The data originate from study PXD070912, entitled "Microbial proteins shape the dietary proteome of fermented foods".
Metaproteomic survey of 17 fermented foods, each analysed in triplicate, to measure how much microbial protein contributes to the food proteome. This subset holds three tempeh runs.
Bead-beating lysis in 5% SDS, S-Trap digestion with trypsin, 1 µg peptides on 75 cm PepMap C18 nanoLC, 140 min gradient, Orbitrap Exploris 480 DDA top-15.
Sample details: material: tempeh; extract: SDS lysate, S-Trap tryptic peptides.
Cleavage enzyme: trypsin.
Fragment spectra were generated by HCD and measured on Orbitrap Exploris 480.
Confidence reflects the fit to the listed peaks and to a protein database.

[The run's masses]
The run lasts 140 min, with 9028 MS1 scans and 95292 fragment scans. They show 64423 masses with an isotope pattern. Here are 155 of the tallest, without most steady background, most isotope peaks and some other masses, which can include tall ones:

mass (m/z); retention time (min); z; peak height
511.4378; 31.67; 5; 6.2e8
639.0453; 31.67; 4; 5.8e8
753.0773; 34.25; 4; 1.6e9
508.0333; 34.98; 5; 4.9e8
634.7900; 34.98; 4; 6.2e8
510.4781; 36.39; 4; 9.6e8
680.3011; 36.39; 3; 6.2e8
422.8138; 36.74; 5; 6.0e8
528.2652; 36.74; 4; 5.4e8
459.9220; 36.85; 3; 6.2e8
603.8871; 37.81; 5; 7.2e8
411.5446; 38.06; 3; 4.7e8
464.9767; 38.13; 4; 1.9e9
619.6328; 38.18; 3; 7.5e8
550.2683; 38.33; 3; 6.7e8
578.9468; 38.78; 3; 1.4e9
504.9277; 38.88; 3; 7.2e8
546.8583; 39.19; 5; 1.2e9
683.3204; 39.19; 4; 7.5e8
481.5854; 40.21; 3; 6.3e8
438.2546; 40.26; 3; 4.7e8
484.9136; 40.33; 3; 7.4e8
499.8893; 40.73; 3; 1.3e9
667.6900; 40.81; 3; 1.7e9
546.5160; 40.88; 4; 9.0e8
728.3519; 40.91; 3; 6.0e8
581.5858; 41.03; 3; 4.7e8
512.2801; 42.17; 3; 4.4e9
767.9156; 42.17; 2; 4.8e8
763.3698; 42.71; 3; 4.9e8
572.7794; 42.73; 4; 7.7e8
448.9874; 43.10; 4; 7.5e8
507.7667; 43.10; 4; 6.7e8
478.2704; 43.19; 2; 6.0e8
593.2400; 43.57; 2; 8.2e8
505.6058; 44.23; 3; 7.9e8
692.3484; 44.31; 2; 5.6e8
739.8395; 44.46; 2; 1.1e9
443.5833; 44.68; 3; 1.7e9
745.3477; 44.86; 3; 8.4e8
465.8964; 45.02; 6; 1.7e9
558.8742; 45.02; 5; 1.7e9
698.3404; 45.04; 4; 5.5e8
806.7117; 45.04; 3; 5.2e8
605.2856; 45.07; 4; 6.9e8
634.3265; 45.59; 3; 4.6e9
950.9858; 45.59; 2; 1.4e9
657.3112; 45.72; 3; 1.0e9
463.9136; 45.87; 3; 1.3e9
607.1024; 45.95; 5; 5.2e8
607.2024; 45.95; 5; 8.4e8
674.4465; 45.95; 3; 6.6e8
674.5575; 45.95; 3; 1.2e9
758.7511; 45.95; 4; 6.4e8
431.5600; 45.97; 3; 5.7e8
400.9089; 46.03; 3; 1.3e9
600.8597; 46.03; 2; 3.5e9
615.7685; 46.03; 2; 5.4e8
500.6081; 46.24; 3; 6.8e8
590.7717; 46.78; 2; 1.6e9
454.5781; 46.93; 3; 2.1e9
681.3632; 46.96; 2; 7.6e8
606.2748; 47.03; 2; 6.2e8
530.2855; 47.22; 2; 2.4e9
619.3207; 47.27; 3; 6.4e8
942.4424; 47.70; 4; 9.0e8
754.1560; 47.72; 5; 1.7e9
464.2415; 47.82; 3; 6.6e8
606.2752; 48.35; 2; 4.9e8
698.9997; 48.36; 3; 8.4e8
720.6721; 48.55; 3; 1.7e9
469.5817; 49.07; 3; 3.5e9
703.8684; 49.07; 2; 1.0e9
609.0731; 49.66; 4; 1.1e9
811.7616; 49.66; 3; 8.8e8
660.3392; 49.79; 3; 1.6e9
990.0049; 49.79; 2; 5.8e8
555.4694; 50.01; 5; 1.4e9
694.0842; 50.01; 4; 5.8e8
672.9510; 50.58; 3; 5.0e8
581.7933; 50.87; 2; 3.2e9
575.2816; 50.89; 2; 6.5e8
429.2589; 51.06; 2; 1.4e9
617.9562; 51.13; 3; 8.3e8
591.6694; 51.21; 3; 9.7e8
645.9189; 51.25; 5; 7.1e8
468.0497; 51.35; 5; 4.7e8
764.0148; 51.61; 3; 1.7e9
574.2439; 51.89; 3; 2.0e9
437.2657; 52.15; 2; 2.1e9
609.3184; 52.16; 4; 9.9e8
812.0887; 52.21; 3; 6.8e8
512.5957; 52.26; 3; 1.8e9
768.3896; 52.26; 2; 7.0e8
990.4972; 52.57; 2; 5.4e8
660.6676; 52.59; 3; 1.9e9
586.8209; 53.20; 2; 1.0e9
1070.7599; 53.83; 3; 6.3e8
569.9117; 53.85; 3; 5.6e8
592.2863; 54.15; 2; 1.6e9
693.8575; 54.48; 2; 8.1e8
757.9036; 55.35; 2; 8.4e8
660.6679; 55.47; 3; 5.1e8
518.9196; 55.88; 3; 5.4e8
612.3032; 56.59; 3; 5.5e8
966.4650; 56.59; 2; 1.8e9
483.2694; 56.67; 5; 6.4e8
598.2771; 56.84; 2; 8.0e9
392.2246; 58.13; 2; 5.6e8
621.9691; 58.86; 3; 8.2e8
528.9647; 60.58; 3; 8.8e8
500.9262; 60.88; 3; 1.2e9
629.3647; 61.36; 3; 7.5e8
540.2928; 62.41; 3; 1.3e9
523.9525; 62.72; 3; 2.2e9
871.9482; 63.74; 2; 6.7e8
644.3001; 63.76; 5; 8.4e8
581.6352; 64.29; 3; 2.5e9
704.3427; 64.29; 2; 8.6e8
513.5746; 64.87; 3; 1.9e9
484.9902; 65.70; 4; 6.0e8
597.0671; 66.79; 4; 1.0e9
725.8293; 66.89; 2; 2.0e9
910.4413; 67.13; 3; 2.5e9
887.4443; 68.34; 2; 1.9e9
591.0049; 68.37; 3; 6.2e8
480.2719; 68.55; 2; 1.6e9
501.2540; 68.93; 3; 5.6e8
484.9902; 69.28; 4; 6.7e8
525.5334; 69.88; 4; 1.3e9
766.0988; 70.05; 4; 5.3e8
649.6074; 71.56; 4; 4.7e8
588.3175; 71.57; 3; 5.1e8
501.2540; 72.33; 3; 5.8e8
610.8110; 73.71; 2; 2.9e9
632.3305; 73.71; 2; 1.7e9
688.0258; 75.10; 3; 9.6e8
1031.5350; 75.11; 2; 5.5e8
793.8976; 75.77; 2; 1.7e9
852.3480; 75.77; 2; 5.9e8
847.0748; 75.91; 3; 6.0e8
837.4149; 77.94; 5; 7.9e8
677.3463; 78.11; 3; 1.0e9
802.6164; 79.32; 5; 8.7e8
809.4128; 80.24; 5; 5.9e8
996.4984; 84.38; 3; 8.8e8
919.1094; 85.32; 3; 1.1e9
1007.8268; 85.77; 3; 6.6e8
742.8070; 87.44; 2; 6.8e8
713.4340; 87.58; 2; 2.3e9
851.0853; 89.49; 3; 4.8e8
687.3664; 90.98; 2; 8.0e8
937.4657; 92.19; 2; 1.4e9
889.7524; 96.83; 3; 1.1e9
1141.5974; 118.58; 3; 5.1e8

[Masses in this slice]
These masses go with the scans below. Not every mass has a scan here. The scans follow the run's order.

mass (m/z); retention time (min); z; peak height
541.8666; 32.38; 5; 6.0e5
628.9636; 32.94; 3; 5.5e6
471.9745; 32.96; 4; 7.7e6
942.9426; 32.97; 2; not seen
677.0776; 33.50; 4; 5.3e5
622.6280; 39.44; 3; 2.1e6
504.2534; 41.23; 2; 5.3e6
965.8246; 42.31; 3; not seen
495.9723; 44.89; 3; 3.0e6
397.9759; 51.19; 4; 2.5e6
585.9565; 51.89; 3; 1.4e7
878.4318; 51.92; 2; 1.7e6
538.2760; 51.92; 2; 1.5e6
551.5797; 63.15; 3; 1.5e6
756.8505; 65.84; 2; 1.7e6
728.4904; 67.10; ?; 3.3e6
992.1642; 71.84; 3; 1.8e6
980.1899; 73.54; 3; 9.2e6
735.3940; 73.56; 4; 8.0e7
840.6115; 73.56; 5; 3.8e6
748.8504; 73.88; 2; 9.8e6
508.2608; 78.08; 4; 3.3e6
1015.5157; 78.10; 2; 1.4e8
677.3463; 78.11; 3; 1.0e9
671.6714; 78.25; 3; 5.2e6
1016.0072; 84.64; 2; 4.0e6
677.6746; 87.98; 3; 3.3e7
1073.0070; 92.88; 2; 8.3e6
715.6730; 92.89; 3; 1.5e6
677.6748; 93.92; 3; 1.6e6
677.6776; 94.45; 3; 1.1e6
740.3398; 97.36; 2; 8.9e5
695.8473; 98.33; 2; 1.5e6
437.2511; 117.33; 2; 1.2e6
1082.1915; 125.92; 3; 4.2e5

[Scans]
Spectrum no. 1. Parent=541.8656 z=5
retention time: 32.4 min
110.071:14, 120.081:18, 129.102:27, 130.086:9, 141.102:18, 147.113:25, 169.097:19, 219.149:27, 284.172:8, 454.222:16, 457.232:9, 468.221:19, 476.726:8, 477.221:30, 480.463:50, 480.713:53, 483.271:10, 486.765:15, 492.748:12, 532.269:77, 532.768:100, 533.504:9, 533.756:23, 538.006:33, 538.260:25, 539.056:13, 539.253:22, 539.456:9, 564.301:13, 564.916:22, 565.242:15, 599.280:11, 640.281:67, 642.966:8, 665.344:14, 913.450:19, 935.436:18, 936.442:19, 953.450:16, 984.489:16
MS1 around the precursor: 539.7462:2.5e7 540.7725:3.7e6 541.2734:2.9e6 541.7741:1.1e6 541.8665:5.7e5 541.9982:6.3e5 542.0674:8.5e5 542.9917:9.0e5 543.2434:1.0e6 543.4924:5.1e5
Match: TQTNHKEEN(deam)TSNEKPSTITSATSAK
Certainty: 15%
Close rivals: TQTNHKEENTSN(deam)EKPSTITSATSAK - 15%; TQTN(deam)HKEENTSNEKPSTITSATSAK - 15%; TQTNHKEENTSNEKPSTITSATSAK via the M+1 peak - 10%
Fragment annotation (best match):
147.11 → y1
564.30 → y6
665.34 → y7
129.10 → y1-H2O
130.09 → y1-NH3
565.24 → b5-NH3
538.26 → precursor-H2O 5+
110.07 → immonium H

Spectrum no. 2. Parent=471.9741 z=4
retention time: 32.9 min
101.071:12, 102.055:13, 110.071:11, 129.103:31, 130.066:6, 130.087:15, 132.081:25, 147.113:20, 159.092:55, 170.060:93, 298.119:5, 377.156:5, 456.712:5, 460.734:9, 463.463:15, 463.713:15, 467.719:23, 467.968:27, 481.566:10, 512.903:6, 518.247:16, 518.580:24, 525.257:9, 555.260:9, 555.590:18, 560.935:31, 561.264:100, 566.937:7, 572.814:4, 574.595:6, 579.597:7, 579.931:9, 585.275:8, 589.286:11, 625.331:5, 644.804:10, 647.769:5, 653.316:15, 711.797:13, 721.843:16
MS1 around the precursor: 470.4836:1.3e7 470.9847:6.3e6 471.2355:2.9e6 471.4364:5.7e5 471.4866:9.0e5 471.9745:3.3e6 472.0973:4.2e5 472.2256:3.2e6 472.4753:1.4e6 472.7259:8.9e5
Match: WQQHQQESC(cam)REQLK
Certainty: 99%
Fragment annotation:
147.11 → y1
460.73 → y7 2+
525.26 → y8 2+
589.29 → y9 2+
653.32 → y10 2+
721.84 → y11 2+
481.57 → y11 3+
566.94 → y13 3+
129.10 → y1-H2O
130.09 → y1-NH3
644.80 → y10-NH3 2+
298.12 → b2-NH3
467.72 → precursor-NH3 4+
101.07 → immonium Q
102.06 → immonium E
110.07 → immonium H
159.09 → immonium W
467.97 → precursor-NH3 4+ M+1

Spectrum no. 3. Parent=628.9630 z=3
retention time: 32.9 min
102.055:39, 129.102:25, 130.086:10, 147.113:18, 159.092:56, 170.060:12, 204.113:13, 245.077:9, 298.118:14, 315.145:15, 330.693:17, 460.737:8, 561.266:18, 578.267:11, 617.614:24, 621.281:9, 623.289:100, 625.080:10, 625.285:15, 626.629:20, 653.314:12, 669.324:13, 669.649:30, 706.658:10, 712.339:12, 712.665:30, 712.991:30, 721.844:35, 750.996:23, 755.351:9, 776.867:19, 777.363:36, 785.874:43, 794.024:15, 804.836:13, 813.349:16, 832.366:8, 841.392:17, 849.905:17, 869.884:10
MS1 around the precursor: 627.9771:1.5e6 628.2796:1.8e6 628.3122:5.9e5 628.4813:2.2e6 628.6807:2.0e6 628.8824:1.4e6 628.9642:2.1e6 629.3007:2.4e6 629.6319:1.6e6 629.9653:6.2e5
Same neutral mass as scan 2, in a different charge state and at about the same time. Shared peaks include scan 2's y1, y7 2+, y10 2+ and y11 2+.
Match: WQQHQQESC(cam)REQLK
Certainty: 99%
Fragment annotation:
147.11 → y1
460.74 → y7 2+
653.31 → y10 2+
721.84 → y11 2+
785.87 → y12 2+
849.91 → y13 2+
315.15 → b2
813.35 → b12 2+
869.88 → b13 2+
129.10 → y1-H2O
130.09 → y1-NH3
776.87 → y12-H2O 2+
777.36 → y12-NH3 2+
841.39 → y13-NH3 2+
298.12 → b2-NH3
804.84 → b12-NH3 2+
623.29 → precursor-NH3 3+
102.06 → immonium E
159.09 → immonium W

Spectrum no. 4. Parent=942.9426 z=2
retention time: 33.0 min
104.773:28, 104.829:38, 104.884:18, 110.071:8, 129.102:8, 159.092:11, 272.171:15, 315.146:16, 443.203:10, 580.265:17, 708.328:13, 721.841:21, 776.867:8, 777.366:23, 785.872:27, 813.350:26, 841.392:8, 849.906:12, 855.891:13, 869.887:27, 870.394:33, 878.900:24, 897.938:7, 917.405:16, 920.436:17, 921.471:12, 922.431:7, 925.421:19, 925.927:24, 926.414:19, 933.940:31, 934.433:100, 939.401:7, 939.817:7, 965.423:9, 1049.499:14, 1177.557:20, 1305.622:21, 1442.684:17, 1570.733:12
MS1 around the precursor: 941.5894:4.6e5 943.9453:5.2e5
The same neutral mass as scan 3, at another charge and at about the same time. The peaks in common include that scan's b2, b12 2+, b13 2+, y11 2+, y12 2+ and y13 2+.
Match: WQQHQQESC(cam)REQLK
Certainty: 99%
Fragment annotation:
1049.50 → y8
1177.56 → y9
1305.62 → y10
1442.68 → y11
721.84 → y11 2+
1570.73 → y12
785.87 → y12 2+
849.91 → y13 2+
315.15 → b2
443.20 → b3
580.27 → b4
708.33 → b5
965.42 → b7
813.35 → b12 2+
869.89 → b13 2+
129.10 → y1-H2O
776.87 → y12-H2O 2+
777.37 → y12-NH3 2+
841.39 → y13-NH3 2+
933.94 → precursor-H2O 2+
934.43 → precursor-NH3 2+
110.07 → immonium H
159.09 → immonium W
870.39 → b13 2+ M+1

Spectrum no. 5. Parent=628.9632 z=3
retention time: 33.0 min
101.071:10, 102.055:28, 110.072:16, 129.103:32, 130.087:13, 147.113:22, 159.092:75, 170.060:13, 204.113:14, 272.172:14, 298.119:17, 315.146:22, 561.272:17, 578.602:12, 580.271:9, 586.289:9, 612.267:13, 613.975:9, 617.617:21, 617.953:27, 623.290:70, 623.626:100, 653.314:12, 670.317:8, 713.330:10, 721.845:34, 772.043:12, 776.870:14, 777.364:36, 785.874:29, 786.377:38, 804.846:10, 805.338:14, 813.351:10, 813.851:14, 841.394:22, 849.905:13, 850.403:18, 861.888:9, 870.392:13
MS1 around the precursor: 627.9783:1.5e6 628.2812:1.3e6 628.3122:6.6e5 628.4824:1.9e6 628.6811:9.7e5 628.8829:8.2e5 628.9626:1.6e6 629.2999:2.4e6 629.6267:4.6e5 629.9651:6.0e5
Same neutral mass as scan 2, in a different charge state and at about the same time. Recurring here: scan 2's y1, y10 2+ and y11 2+.
Match: WQQHQQESC(cam)REQLK
Certainty: 90%
Fragment annotation:
147.11 → y1
653.31 → y10 2+
721.85 → y11 2+
785.87 → y12 2+
849.91 → y13 2+
315.15 → b2
813.35 → b12 2+
129.10 → y1-H2O
130.09 → y1-NH3
713.33 → y11-NH3 2+
776.87 → y12-H2O 2+
777.36 → y12-NH3 2+
841.39 → y13-NH3 2+
298.12 → b2-NH3
623.29 → precursor-NH3 3+
101.07 → immonium Q
102.06 → immonium E
110.07 → immonium H
159.09 → immonium W
623.63 → precursor-NH3 3+ M+1
786.38 → y12 2+ M+1
813.85 → b12 2+ M+1
850.40 → y13 2+ M+1

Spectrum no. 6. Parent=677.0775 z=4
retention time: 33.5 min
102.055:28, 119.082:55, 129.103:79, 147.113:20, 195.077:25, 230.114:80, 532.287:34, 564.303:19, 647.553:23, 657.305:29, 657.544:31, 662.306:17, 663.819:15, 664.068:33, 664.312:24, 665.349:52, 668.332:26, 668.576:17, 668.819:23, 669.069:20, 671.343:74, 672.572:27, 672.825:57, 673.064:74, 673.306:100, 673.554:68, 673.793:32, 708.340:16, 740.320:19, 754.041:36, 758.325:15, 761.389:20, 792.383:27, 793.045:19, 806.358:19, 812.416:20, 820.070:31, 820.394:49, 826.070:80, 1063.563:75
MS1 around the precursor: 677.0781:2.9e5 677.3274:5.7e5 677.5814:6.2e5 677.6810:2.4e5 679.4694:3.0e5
Match: TQTN(deam)HKEENTSNEKPSTITSATSAK
Certainty: 30%
Close rivals: TQTNHKEEN(deam)TSNEKPSTITSATSAK - 30%; TQTNHKEENTSN(deam)EKPSTITSATSAK - 15%
Fragment annotation (best match):
147.11 → y1
564.30 → y6
665.35 → y7
1063.56 → y11
532.29 → y11 2+
761.39 → y15 2+
754.04 → y21 3+
792.38 → y22 3+
826.07 → y23 3+
230.11 → b2
129.10 → y1-H2O
672.57 → precursor-H2O 4+
672.83 → precursor-NH3 4+
102.06 → immonium E

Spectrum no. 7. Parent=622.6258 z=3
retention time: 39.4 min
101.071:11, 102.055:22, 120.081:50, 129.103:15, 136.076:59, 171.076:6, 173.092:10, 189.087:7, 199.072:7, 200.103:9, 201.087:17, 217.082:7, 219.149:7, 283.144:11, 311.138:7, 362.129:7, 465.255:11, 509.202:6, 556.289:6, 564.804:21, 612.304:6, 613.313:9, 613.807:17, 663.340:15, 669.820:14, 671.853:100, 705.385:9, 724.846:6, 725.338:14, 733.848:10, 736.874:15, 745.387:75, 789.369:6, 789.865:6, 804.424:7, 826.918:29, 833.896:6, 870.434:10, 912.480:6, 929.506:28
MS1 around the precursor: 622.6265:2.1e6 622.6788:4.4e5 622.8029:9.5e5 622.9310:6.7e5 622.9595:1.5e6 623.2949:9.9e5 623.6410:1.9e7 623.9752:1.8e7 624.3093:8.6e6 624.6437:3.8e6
Match: AEAQQN(deam)SFNATEAAKER
Certainty: 75%
Fragment annotation:
804.42 → y7
612.30 → y11 2+
669.82 → y12 2+
733.85 → y13 2+
201.09 → b2
724.85 → y13-H2O 2+
725.34 → y13-NH3 2+
789.37 → y14-NH3 2+
173.09 → a2
101.07 → immonium Q
102.06 → immonium E
120.08 → immonium F
789.87 → y14-NH3 2+ M+1

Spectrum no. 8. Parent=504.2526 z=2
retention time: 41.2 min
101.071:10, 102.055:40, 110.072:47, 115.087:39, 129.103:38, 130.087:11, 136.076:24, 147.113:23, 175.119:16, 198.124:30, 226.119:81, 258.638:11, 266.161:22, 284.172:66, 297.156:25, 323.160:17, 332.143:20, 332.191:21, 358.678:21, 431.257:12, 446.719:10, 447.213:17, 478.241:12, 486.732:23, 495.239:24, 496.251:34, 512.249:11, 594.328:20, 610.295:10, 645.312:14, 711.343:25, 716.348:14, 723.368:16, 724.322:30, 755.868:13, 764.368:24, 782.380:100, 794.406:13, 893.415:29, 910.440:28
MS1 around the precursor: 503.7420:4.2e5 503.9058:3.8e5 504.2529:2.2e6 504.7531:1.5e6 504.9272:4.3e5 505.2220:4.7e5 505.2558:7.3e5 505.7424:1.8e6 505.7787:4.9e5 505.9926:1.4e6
Match: PQATNPDHK
Certainty: 99%
Fragment annotation:
147.11 → y1
284.17 → y2
496.25 → y4
610.30 → y5
711.34 → y6
782.38 → y7
910.44 → y8
226.12 → b2
297.16 → b3
512.25 → b5
724.32 → b7
129.10 → y1-H2O
130.09 → y1-NH3
266.16 → y2-H2O
478.24 → y4-H2O
764.37 → y7-H2O
893.42 → y8-NH3
446.72 → y8-H2O 2+
447.21 → y8-NH3 2+
198.12 → a2
101.07 → immonium Q
110.07 → immonium H

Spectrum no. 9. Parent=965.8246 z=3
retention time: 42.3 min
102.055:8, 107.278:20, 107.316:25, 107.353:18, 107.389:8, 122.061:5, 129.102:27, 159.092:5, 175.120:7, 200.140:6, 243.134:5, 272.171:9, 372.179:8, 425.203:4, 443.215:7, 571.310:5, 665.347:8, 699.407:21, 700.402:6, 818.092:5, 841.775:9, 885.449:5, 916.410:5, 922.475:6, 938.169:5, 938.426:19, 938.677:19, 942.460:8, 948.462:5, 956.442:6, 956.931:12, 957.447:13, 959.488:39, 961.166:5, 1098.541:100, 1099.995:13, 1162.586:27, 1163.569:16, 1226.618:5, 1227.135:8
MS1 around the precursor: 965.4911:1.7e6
Match: ELEAKKPSQPQEAEERPSEGIGETVR via the M+1 peak
Certainty: 90%
Fragment annotation:
175.12 → y1
665.35 → y12 2+
942.46 → y17 2+
1098.54 → y20 2+
1162.59 → y21 2+
1226.62 → y22 2+
922.48 → y25 3+
243.13 → b2
372.18 → b3
443.22 → b4
571.31 → b5
699.41 → b6
425.20 → b4-H2O
102.06 → a1
959.49 → precursor-H2O 3+
200.14 → int(AK)

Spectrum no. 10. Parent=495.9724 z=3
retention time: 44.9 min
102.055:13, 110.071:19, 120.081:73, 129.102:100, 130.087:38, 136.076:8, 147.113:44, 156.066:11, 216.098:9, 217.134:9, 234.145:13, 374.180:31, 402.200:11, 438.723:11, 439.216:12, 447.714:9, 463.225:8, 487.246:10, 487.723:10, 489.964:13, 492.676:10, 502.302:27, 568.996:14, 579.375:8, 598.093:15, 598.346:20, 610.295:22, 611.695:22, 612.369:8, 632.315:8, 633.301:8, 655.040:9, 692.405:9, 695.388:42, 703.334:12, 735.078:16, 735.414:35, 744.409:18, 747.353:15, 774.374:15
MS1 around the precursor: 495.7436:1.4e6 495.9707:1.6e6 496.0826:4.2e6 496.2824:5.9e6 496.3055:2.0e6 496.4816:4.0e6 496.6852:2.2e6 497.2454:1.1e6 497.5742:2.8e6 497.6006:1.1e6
Match: QTVAVGVIKSVEKK
Certainty: 60%
Fragment annotation:
147.11 → y1
579.38 → y11 2+
129.10 → y1-H2O
130.09 → y1-NH3
489.96 → precursor-H2O 3+
102.06 → immonium E

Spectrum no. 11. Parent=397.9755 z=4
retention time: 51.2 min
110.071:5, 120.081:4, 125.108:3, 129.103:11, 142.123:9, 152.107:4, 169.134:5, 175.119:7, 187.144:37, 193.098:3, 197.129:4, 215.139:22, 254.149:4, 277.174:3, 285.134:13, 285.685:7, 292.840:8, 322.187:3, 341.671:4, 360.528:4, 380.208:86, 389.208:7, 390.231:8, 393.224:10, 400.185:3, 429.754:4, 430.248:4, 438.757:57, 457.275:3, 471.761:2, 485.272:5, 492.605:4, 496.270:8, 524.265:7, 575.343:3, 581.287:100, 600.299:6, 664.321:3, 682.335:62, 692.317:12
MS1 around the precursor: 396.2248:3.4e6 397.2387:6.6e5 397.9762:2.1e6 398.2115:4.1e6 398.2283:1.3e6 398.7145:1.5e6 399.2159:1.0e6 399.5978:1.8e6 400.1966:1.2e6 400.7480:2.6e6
Match: IKNEIDPSLTFRR
Certainty: 99%
Fragment annotation:
175.12 → y1
390.23 → y6 2+
438.76 → y7 2+
292.84 → y7 3+
496.27 → y8 2+
492.61 → y12 3+
485.27 → b4
429.75 → y7-H2O 2+
430.25 → y7-NH3 2+
457.28 → a4
120.08 → immonium F

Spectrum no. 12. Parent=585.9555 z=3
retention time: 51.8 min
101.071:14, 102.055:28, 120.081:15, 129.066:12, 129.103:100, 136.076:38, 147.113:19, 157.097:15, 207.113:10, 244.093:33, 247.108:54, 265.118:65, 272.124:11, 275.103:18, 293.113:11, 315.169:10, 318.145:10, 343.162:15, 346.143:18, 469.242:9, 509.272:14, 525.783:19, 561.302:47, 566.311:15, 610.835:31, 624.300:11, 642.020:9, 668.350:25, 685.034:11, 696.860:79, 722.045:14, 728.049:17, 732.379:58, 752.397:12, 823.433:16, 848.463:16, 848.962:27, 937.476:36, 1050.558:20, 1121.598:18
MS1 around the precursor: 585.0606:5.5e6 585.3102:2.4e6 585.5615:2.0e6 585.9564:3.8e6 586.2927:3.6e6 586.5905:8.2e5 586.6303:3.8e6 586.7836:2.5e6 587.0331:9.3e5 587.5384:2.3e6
Match: EYAGDVALNAKDYAQK
Certainty: 99%
Fragment annotation:
147.11 → y1
509.27 → y4
624.30 → y5
752.40 → y6
823.43 → y7
937.48 → y8
469.24 → y8 2+
1050.56 → y9
525.78 → y9 2+
1121.60 → y10
561.30 → y10 2+
610.84 → y11 2+
668.35 → y12 2+
696.86 → y13 2+
732.38 → y14 2+
293.11 → b2
129.10 → y1-H2O
275.10 → b2-H2O
346.14 → b3-H2O
102.06 → a1
265.12 → a2
129.07 → int(AG)
244.09 → int(AGD)
272.12 → int(GDV)
315.17 → int(AKD)
343.16 → int(AGDV)
101.07 → immonium Q
136.08 → immonium Y

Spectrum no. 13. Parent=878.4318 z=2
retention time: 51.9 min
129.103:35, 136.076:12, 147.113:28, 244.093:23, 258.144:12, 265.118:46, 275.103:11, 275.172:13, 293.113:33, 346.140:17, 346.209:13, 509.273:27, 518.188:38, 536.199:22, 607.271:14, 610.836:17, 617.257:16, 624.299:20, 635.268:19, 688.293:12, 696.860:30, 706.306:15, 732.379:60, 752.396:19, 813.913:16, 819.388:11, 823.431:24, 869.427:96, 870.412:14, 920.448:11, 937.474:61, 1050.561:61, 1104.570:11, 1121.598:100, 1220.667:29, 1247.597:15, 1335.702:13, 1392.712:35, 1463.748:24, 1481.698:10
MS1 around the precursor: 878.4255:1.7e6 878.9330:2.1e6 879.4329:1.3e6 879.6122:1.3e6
The same neutral mass as scan 12, at another charge and at about the same time. The peaks in common include scan 12's y6, y7, y8, y9, y10, y11 2+, y13 2+ and y14 2+.
Match: EYAGDVALNAKDYAQK
Certainty: 99%
Fragment annotation:
147.11 → y1
275.17 → y2
346.21 → y3
509.27 → y4
624.30 → y5
752.40 → y6
823.43 → y7
937.47 → y8
1050.56 → y9
1121.60 → y10
1220.67 → y11
610.84 → y11 2+
1335.70 → y12
1392.71 → y13
696.86 → y13 2+
1463.75 → y14
732.38 → y14 2+
813.91 → y15 2+
293.11 → b2
536.20 → b5
635.27 → b6
706.31 → b7
819.39 → b8
1247.60 → b12
1481.70 → b14
129.10 → y1-H2O
258.14 → y2-NH3
607.27 → y5-NH3
920.45 → y8-NH3
1104.57 → y10-NH3
275.10 → b2-H2O
346.14 → b3-H2O
518.19 → b5-H2O
617.26 → b6-H2O
688.29 → b7-H2O
265.12 → a2
869.43 → precursor-H2O 2+
244.09 → int(AGD)
136.08 → immonium Y

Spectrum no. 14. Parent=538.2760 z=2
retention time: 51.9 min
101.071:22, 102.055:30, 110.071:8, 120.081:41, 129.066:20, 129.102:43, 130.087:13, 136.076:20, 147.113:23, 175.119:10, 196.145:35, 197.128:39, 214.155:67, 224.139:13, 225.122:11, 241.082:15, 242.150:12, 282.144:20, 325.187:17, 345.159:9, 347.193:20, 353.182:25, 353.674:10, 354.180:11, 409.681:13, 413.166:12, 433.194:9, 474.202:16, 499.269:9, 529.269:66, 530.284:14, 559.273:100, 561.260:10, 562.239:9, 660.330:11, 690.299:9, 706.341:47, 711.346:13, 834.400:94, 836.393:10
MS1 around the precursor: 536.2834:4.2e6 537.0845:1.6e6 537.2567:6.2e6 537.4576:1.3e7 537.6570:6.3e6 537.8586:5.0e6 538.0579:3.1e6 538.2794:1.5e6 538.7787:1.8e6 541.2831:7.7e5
Match: QIGAFPDAEK
Certainty: 99%
Fragment annotation:
147.11 → y1
347.19 → y3
559.27 → y5
706.34 → y6
353.67 → y6 2+
834.40 → y8
242.15 → b2
129.10 → y1-H2O
130.09 → y1-NH3
345.16 → y6-NH3 2+
224.14 → b2-H2O
225.12 → b2-NH3
282.14 → b3-NH3
353.18 → b4-NH3
499.27 → b5-H2O
711.35 → b7-H2O
101.07 → a1
214.16 → a2
529.27 → precursor-H2O 2+
129.07 → int(GA)
413.17 → int(PDAE)
102.06 → immonium E
120.08 → immonium F

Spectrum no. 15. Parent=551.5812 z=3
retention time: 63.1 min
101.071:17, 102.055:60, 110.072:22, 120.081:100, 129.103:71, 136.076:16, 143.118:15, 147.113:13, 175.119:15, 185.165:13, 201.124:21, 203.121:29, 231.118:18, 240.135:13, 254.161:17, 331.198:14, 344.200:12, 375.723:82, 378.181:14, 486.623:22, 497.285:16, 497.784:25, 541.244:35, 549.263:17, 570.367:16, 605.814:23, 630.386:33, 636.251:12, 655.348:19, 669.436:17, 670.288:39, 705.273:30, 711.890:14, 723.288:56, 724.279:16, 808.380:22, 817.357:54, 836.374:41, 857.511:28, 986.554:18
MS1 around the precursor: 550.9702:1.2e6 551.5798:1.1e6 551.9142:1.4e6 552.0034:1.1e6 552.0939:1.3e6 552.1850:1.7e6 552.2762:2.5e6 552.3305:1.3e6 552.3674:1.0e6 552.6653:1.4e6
Match: RC(cam)FDGSLFEYC(cam)AK
Certainty: 99%
Fragment annotation:
147.11 → y1
378.18 → y3
541.24 → y4
670.29 → y5
817.36 → y6
636.25 → b5
723.29 → b6
836.37 → b7
129.10 → y1-H2O
201.12 → y2-NH3
705.27 → b6-H2O
808.38 → a7
102.06 → immonium E
120.08 → immonium F
136.08 → immonium Y

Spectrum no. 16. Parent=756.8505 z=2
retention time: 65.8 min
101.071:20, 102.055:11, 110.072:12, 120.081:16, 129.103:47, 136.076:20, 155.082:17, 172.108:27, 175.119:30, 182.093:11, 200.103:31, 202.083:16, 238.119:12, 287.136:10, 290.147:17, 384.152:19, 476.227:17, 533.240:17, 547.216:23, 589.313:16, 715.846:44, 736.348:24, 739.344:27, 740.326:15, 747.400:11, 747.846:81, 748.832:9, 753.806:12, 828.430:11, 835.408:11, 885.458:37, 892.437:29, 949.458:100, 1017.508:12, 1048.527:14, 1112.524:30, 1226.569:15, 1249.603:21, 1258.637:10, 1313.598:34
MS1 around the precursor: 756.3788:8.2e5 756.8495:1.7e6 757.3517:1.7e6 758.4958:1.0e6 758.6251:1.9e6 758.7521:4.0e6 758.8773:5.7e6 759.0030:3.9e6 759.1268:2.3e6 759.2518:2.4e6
Match: QASNYGGVM(ox)LWDR
Certainty: 99%
Fragment annotation:
175.12 → y1
290.15 → y2
476.23 → y3
589.31 → y4
736.35 → y5
835.41 → y6
892.44 → y7
949.46 → y8
1112.52 → y9
1226.57 → y10
1313.60 → y11
200.10 → b2
287.14 → b3
885.46 → y8-CH4SO
1048.53 → y9-CH4SO
1249.60 → y11-CH4SO
182.09 → b2-H2O
384.15 → b4-NH3
547.22 → b5-NH3
101.07 → a1
172.11 → a2
747.85 → precursor-H2O 2+
202.08 → int(SN)
136.08 → immonium Y

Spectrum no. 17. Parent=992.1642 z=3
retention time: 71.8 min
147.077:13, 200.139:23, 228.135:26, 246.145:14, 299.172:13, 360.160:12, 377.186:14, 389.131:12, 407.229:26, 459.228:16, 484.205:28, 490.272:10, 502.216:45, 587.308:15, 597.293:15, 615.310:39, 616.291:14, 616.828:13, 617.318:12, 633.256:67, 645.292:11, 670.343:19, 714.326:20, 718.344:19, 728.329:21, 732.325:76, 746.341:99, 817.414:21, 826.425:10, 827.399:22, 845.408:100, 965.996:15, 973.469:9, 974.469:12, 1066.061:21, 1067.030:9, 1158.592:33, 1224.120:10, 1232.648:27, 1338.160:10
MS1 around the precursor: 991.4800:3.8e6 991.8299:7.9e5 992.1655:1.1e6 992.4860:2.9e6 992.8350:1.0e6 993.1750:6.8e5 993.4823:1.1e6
Match: NLANNMGQSLNAGNAASLPGKC(cam)GVNIPYK via the M+1 peak
Certainty: 90%
Fragment annotation:
407.23 → y3
1232.65 → y11
616.83 → y11 2+
966.00 → y19 2+
1066.06 → y21 2+
1158.59 → y23 2+
1224.12 → y24 2+
1338.16 → y26 2+
228.14 → b2
299.17 → b3
147.08 → y2-NH3 2+
200.14 → a2

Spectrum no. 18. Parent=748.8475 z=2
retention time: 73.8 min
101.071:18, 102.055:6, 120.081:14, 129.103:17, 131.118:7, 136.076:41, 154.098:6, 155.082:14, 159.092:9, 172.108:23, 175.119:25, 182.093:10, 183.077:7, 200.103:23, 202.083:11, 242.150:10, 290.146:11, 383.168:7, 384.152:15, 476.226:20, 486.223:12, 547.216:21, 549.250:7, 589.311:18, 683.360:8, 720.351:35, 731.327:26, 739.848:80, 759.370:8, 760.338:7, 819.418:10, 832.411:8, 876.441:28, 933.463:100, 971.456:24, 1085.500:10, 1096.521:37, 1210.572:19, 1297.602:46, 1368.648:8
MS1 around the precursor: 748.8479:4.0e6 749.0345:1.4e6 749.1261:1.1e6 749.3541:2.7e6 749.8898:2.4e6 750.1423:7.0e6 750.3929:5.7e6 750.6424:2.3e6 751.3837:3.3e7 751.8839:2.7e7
Compared with scan 16, the neutral mass is about 16.01 Da lighter. The peaks in common include scan 16's b2, y1, y2, y3 and y4. Shifted by that mass: scan 16's y5 to 720.35, y6 to 819.42, y7 to 876.44, y8 to 933.46, y9 to 1096.52.
Match: QASNYGGVMLWDR
Certainty: 90%
Fragment annotation:
175.12 → y1
290.15 → y2
476.23 → y3
589.31 → y4
720.35 → y5
819.42 → y6
876.44 → y7
933.46 → y8
1096.52 → y9
1210.57 → y10
1297.60 → y11
1368.65 → y12
200.10 → b2
182.09 → b2-H2O
183.08 → b2-NH3
383.17 → b4-H2O
384.15 → b4-NH3
547.22 → b5-NH3
101.07 → a1
172.11 → a2
739.85 → precursor-H2O 2+
202.08 → int(SN)
136.08 → immonium Y
159.09 → immonium W

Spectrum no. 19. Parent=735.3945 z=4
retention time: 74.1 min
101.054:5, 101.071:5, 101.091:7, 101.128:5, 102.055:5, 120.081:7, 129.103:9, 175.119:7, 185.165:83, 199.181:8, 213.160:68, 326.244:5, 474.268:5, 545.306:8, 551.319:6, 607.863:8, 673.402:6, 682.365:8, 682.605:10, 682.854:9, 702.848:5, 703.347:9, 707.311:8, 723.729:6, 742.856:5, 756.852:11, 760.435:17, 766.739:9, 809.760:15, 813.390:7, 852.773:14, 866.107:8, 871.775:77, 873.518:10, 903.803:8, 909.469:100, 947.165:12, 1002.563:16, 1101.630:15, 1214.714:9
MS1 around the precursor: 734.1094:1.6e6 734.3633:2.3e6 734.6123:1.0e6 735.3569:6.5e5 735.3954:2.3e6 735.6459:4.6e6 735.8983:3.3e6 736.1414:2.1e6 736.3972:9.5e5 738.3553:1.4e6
Match: VLLGEEEEQRQQEGVIVELSKEQIR
Certainty: 99%
Fragment annotation:
175.12 → y1
545.31 → y4
673.40 → y5
760.44 → y6
873.52 → y7
1002.56 → y8
1101.63 → y9
551.32 → y9 2+
1214.71 → y10
607.86 → y10 2+
723.73 → y18 3+
766.74 → y19 3+
809.76 → y20 3+
852.77 → y21 3+
871.78 → y22 3+
909.47 → y23 3+
947.17 → y24 3+
213.16 → b2
326.24 → b3
813.39 → b14 2+
185.17 → a2
101.07 → immonium Q
102.06 → immonium E

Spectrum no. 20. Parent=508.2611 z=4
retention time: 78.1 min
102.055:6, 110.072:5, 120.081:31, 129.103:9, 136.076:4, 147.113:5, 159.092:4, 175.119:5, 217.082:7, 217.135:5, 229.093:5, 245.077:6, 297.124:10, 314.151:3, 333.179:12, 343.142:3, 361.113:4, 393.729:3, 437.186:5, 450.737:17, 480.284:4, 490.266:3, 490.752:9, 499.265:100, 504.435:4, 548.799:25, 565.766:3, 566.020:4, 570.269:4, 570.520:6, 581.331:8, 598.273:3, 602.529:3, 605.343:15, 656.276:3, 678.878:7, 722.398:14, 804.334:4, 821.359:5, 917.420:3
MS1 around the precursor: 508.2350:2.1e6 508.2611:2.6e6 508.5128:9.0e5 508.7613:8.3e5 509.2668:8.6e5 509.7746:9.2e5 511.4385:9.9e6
Match: NNNPFSFLVPPQESQRR
Certainty: 99%
Fragment annotation:
175.12 → y1
450.74 → y7 2+
499.27 → y8 2+
333.18 → y8 3+
548.80 → y9 2+
605.34 → y10 2+
678.88 → y11 2+
722.40 → y12 2+
229.09 → b2
343.14 → b3
821.36 → b7
490.27 → y8-H2O 2+
490.75 → y8-NH3 2+
656.28 → b6-H2O
804.33 → b7-NH3
917.42 → b8-NH3
217.08 → int(ES)
102.06 → immonium E
120.08 → immonium F

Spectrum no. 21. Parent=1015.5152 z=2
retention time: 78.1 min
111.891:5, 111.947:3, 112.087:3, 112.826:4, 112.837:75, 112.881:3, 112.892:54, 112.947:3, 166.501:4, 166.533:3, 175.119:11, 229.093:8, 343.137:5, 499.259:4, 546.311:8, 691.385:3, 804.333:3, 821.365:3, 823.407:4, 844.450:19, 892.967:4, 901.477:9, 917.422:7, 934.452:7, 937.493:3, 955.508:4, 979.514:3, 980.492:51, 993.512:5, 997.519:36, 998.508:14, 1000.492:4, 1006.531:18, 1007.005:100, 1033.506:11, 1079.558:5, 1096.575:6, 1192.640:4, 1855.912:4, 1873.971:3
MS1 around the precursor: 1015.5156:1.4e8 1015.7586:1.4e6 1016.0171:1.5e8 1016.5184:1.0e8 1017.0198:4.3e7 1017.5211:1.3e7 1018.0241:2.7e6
The same neutral mass as scan 20, at another charge and at about the same time. Shared peaks include that scan's b2, b3, b7, y1 and y8 2+.
Match: NNNPFSFLVPPQESQRR
Certainty: 90%
Fragment annotation:
175.12 → y1
546.31 → y4
997.52 → y8
499.26 → y8 2+
1096.58 → y9
844.45 → y14 2+
901.48 → y15 2+
229.09 → b2
343.14 → b3
821.37 → b7
934.45 → b8
1033.51 → b9
1855.91 → b16
979.51 → y8-H2O
980.49 → y8-NH3
1079.56 → y9-NH3
1192.64 → y10-NH3
892.97 → y15-NH3 2+
804.33 → b7-NH3
917.42 → b8-NH3
1007.01 → precursor-NH3 2+
691.39 → int(PFSFLV)
112.09 → immonium R-NH3

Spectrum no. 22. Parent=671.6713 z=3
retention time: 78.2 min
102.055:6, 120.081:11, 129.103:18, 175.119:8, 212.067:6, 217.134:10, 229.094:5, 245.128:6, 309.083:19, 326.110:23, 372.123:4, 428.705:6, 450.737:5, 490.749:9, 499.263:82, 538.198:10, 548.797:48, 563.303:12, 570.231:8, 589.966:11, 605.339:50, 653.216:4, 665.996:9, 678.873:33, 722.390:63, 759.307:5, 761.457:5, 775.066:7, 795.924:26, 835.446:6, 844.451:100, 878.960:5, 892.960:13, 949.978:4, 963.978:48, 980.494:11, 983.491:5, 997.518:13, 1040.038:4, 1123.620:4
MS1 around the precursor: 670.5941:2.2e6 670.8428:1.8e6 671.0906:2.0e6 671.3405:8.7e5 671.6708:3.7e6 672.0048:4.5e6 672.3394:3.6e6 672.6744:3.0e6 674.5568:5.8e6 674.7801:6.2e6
Compared with scan 20, the neutral mass is about 17.02 Da lighter. The peaks in common include that scan's b2, y1, y7 2+, y8 2+, y9 2+, y10 2+, y11 2+ and y12 2+. Shifted by that mass: that scan's b3 to 326.11.
Match: NNN(-nh3)PFSFLVPPQESQRR
Certainty: 75%
Fragment annotation:
175.12 → y1
450.74 → y7 2+
997.52 → y8
499.26 → y8 2+
548.80 → y9 2+
605.34 → y10 2+
678.87 → y11 2+
722.39 → y12 2+
795.92 → y13 2+
844.45 → y14 2+
563.30 → y14 3+
892.96 → y15 2+
949.98 → y16 2+
229.09 → b2
326.11 → b3
570.23 → b5
980.49 → y8-NH3
490.75 → y8-NH3 2+
835.45 → y14-H2O 2+
212.07 → b2-NH3
309.08 → b3-NH3
666.00 → precursor-NH3 3+
217.13 → int(PF-CO)
245.13 → int(PF)
102.06 → immonium E
120.08 → immonium F

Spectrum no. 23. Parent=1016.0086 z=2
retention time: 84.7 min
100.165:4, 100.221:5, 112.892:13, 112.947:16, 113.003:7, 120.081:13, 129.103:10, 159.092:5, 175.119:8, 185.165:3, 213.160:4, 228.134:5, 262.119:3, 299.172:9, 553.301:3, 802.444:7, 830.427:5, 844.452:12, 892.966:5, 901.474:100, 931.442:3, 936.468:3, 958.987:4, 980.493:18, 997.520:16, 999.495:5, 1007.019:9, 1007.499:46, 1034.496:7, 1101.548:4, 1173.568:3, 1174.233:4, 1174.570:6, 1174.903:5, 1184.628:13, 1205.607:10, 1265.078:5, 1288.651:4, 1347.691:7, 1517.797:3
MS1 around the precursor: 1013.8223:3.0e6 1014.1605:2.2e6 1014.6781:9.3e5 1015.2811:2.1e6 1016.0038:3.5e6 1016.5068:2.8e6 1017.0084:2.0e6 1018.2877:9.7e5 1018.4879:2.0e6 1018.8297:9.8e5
Compared with scan 21, this peptide measures about 0.99 Da heavier. Recurring here: scan 21's y1, y8, y14 2+ and y15 2+. Shifted by that mass: scan 21's b9 to 1034.50.
Match: NN(deam)NPFSFLVPPQESQRR
Certainty: 75%
Fragment annotation:
175.12 → y1
997.52 → y8
844.45 → y14 2+
901.47 → y15 2+
958.99 → y16 2+
1034.50 → b9
980.49 → y8-NH3
892.97 → y15-NH3 2+
1007.50 → precursor-NH3 2+
185.17 → int(LV-CO)
213.16 → int(LV)
120.08 → immonium F

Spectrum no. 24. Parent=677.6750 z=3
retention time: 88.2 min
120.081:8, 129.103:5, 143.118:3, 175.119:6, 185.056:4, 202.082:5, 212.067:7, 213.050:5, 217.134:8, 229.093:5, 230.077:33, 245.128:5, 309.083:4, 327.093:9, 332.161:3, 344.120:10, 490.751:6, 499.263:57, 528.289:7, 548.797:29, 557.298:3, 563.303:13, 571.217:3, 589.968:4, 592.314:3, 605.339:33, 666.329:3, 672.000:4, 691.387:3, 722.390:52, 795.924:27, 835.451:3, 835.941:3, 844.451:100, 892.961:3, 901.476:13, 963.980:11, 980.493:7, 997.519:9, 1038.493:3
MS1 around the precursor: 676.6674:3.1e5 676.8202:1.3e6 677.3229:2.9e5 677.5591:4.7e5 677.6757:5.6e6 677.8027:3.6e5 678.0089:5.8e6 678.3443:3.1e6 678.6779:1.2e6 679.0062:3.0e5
Relative to scan 21, the neutral mass is about 0.99 Da heavier. Recurring here: scan 21's y1, y8, y8 2+, y14 2+ and y15 2+. Shifted by that mass: scan 21's b2 to 230.08, b3 to 344.12.
Match: N(deam)NNPFSFLVPPQESQRR
Certainty: 50%
Close rivals: NN(deam)NPFSFLVPPQESQRR - 45%
Fragment annotation (best match):
175.12 → y1
997.52 → y8
499.26 → y8 2+
548.80 → y9 2+
605.34 → y10 2+
722.39 → y12 2+
795.92 → y13 2+
844.45 → y14 2+
563.30 → y14 3+
901.48 → y15 2+
230.08 → b2
344.12 → b3
980.49 → y8-NH3
490.75 → y8-NH3 2+
835.45 → y14-H2O 2+
835.94 → y14-NH3 2+
892.96 → y15-NH3 2+
212.07 → b2-H2O
213.05 → b2-NH3
327.09 → b3-NH3
571.22 → b5-NH3
202.08 → a2
672.00 → precursor-NH3 3+
217.13 → int(PF-CO)
229.09 → int(NN)
245.13 → int(PF)
332.16 → int(PFS)
592.31 → int(PFSFL)
691.39 → int(PFSFLV)
120.08 → immonium F

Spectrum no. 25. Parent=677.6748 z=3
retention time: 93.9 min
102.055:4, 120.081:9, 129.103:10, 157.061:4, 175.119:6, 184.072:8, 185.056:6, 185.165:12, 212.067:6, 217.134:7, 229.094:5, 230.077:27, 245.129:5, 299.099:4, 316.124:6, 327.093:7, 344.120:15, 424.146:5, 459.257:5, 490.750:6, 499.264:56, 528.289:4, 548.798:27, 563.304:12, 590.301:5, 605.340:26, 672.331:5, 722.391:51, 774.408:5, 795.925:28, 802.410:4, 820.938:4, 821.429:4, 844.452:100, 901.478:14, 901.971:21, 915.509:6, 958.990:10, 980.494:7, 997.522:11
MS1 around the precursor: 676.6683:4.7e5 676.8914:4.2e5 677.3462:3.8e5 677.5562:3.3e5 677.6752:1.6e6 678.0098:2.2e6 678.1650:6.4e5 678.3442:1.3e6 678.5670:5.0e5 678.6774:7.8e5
Relative to scan 21, this peptide measures about 0.99 Da heavier. Recurring here: that scan's b2, y1, y8, y8 2+ and y14 2+. Moved by the same mass, divided by the ion's charge: scan 21's b3 to 344.12, y15 2+ to 901.97.
Match: NNN(deam)PFSFLVPPQESQRR
Certainty: 50%
Close rivals: NN(deam)NPFSFLVPPQESQRR - 35%; N(deam)NNPFSFLVPPQESQRR - 10%
Fragment annotation (best match):
175.12 → y1
997.52 → y8
499.26 → y8 2+
548.80 → y9 2+
605.34 → y10 2+
722.39 → y12 2+
795.93 → y13 2+
844.45 → y14 2+
563.30 → y14 3+
901.97 → y15 2+
958.99 → y16 2+
229.09 → b2
344.12 → b3
980.49 → y8-NH3
490.75 → y8-NH3 2+
212.07 → b2-NH3
327.09 → b3-NH3
424.15 → b4-NH3
316.12 → a3
217.13 → int(PF-CO)
230.08 → int(NN(deam))
245.13 → int(PF)
102.06 → immonium E
120.08 → immonium F

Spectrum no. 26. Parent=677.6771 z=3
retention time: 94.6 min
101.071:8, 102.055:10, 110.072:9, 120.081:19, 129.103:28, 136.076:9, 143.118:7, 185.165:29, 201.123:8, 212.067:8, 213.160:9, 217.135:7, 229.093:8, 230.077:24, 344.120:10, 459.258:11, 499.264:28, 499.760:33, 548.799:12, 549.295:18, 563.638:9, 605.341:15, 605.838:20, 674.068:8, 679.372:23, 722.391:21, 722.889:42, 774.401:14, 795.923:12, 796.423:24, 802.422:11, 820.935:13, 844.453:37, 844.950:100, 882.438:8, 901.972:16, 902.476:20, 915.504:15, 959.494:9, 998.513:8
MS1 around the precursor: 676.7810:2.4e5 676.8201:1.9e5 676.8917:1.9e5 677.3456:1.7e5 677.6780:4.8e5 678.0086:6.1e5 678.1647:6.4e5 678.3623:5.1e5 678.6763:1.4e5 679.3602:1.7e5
Match: NNNPFSFLVPPQ(deam)ESQRR
Certainty: 50%
Close rivals: NNNPFSFLVPPQESQ(deam)RR - 45%
Fragment annotation (best match):
998.51 → y8
499.76 → y8 2+
549.30 → y9 2+
605.84 → y10 2+
679.37 → y11 2+
722.89 → y12 2+
796.42 → y13 2+
844.95 → y14 2+
563.64 → y14 3+
901.97 → y15 2+
229.09 → b2
212.07 → b2-NH3
185.17 → int(LV-CO)
213.16 → int(LV)
101.07 → immonium Q
102.06 → immonium E
120.08 → immonium F
902.48 → y15 2+ M+1

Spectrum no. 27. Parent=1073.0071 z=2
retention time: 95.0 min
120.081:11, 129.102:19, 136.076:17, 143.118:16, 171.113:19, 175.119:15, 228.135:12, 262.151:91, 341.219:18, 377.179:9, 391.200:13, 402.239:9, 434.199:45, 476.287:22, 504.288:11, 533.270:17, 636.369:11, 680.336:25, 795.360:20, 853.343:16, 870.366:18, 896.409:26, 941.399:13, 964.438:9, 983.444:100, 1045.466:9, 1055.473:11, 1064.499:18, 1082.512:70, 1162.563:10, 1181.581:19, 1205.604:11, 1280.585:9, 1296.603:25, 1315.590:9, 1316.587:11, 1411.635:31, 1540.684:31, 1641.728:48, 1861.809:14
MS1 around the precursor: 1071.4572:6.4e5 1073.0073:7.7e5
Match: GILGYTEDDVVSTDFVGDSR
Certainty: 99%
Fragment annotation:
175.12 → y1
262.15 → y2
377.18 → y3
434.20 → y4
533.27 → y5
680.34 → y6
795.36 → y7
896.41 → y8
983.44 → y9
1082.51 → y10
1181.58 → y11
1296.60 → y12
1411.64 → y13
1540.68 → y14
1641.73 → y15
1861.81 → y17
171.11 → b2
341.22 → b4
1162.56 → b11
143.12 → a2
1064.50 → precursor-NH3 2+
120.08 → immonium F
136.08 → immonium Y

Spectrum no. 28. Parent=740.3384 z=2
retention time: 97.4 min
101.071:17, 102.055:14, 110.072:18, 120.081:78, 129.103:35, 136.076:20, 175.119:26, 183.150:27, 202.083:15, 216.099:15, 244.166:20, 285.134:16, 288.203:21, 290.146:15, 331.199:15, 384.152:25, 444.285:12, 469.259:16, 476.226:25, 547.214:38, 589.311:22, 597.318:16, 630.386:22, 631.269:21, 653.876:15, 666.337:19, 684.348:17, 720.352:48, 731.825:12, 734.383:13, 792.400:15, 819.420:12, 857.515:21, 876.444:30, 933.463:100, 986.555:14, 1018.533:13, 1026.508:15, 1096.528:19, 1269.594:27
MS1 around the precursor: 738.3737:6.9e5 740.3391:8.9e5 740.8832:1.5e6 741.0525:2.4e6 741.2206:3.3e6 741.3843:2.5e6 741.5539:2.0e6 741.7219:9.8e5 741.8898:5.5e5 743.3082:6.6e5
Against scan 18, this peptide measures about 17.02 Da lighter. Recurring here: that scan's y2, y3, y4, y5, y6, y7, y8 and y9.
Match: (pyro)-QASNYGGVMLWDR
Certainty: 99%
Fragment annotation:
175.12 → y1
290.15 → y2
476.23 → y3
589.31 → y4
720.35 → y5
819.42 → y6
876.44 → y7
933.46 → y8
1096.53 → y9
384.15 → b4
547.21 → b5
731.83 → precursor-NH3 2+
202.08 → int(SN)
101.07 → immonium Q
136.08 → immonium Y
Probably co-isolated: HFLAQSFNTNEDIAEKLQSPDDERKQIVTVEGGLSVISPK (6+, m/z 740.89): y2 244.17, b2 285.13, y3 331.20, y4 444.29, b4 469.26, b5 597.32, y6 630.39, b6 684.35, y9 857.52, y10 986.56

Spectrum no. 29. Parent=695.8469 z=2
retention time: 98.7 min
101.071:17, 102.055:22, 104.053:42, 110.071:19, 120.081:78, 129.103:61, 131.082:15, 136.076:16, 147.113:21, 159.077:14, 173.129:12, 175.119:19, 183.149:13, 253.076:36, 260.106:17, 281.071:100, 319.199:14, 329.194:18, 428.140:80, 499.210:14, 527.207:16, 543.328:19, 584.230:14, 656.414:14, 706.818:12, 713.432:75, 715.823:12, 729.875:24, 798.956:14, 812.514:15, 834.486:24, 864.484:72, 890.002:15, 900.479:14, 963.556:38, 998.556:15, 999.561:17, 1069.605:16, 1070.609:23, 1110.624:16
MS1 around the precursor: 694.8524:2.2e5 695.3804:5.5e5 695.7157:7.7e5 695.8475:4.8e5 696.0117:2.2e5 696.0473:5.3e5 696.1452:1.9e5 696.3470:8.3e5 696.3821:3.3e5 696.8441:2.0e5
Match: C(pyrocam)HFVGIDIFTAK
Certainty: 75%
Fragment annotation:
147.11 → y1
319.20 → y3
864.48 → y8
963.56 → y9
1110.62 → y10
281.07 → b2
428.14 → b3
527.21 → b4
584.23 → b5
129.10 → y1-H2O
253.08 → a2
499.21 → a4
110.07 → immonium H
120.08 → immonium F

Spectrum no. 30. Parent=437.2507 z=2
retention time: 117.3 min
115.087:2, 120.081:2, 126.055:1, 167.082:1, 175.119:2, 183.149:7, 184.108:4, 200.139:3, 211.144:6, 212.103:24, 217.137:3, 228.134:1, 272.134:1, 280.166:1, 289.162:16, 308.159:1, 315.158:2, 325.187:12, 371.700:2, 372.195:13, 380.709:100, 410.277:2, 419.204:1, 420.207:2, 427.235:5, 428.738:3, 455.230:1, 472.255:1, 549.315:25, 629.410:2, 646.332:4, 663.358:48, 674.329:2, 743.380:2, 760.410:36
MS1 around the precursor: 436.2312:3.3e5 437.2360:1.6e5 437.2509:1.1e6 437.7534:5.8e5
Match: IPNLFGGR
Certainty: 95%
Fragment annotation:
175.12 → y1
289.16 → y3
549.32 → y5
663.36 → y6
760.41 → y7
380.71 → y7 2+
211.14 → b2
325.19 → b3
272.13 → y3-NH3
419.20 → y4-NH3
646.33 → y6-NH3
743.38 → y7-NH3
372.20 → y7-NH3 2+
308.16 → b3-NH3
183.15 → a2
428.74 → precursor-NH3 2+
184.11 → int(PN-CO)
200.14 → int(NL-CO)
212.10 → int(PN)
228.13 → int(NL)
472.26 → int(PNLF)
120.08 → immonium F

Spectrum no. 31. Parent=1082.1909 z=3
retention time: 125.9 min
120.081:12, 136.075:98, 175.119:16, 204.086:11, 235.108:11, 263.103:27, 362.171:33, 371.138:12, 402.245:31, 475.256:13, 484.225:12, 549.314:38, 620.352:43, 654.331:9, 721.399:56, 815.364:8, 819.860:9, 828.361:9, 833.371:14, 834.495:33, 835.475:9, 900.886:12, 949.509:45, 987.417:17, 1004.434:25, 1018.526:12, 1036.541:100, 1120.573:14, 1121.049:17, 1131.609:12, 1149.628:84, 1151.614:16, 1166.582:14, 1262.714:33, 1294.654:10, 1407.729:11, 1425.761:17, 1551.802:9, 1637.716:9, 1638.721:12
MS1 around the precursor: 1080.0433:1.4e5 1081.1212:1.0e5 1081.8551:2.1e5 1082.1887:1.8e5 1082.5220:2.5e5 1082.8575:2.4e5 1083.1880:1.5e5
Match: unidentified

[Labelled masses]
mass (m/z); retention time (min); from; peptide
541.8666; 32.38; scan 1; TQTNHKEEN(deam)TSNEKPSTITSATSAK (only a guess)
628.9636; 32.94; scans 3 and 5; WQQHQQESC(cam)REQLK
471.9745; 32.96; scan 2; WQQHQQESC(cam)REQLK
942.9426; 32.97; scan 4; WQQHQQESC(cam)REQLK
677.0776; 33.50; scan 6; TQTN(deam)HKEENTSNEKPSTITSATSAK (only a guess)
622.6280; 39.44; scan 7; AEAQQN(deam)SFNATEAAKER (uncertain)
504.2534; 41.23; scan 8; PQATNPDHK
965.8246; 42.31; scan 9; ELEAKKPSQPQEAEERPSEGIGETVR via the M+1 peak
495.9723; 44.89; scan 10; QTVAVGVIKSVEKK (uncertain)
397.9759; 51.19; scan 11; IKNEIDPSLTFRR
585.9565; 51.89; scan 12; EYAGDVALNAKDYAQK
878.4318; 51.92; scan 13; EYAGDVALNAKDYAQK
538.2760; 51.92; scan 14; QIGAFPDAEK
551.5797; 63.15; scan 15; RC(cam)FDGSLFEYC(cam)AK
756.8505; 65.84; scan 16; QASNYGGVM(ox)LWDR
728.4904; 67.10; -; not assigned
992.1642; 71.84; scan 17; NLANNMGQSLNAGNAASLPGKC(cam)GVNIPYK via the M+1 peak
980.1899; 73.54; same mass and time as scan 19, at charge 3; VLLGEEEEQRQQEGVIVELSKEQIR
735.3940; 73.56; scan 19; VLLGEEEEQRQQEGVIVELSKEQIR
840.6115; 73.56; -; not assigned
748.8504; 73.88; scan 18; QASNYGGVMLWDR
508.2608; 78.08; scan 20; NNNPFSFLVPPQESQRR
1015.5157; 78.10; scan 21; NNNPFSFLVPPQESQRR
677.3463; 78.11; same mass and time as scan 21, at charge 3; NNNPFSFLVPPQESQRR
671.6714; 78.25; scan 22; NNN(-nh3)PFSFLVPPQESQRR (uncertain)
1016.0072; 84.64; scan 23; NN(deam)NPFSFLVPPQESQRR (uncertain)
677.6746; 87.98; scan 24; N(deam)NNPFSFLVPPQESQRR (site uncertain)
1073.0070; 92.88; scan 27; GILGYTEDDVVSTDFVGDSR
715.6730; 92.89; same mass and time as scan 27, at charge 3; GILGYTEDDVVSTDFVGDSR
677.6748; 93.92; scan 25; NNN(deam)PFSFLVPPQESQRR (site uncertain)
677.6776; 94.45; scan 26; NNNPFSFLVPPQ(deam)ESQRR (site uncertain)
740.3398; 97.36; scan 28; (pyro)-QASNYGGVMLWDR
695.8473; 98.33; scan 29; C(pyrocam)HFVGIDIFTAK (uncertain)
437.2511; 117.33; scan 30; IPNLFGGR
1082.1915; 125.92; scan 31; not assigned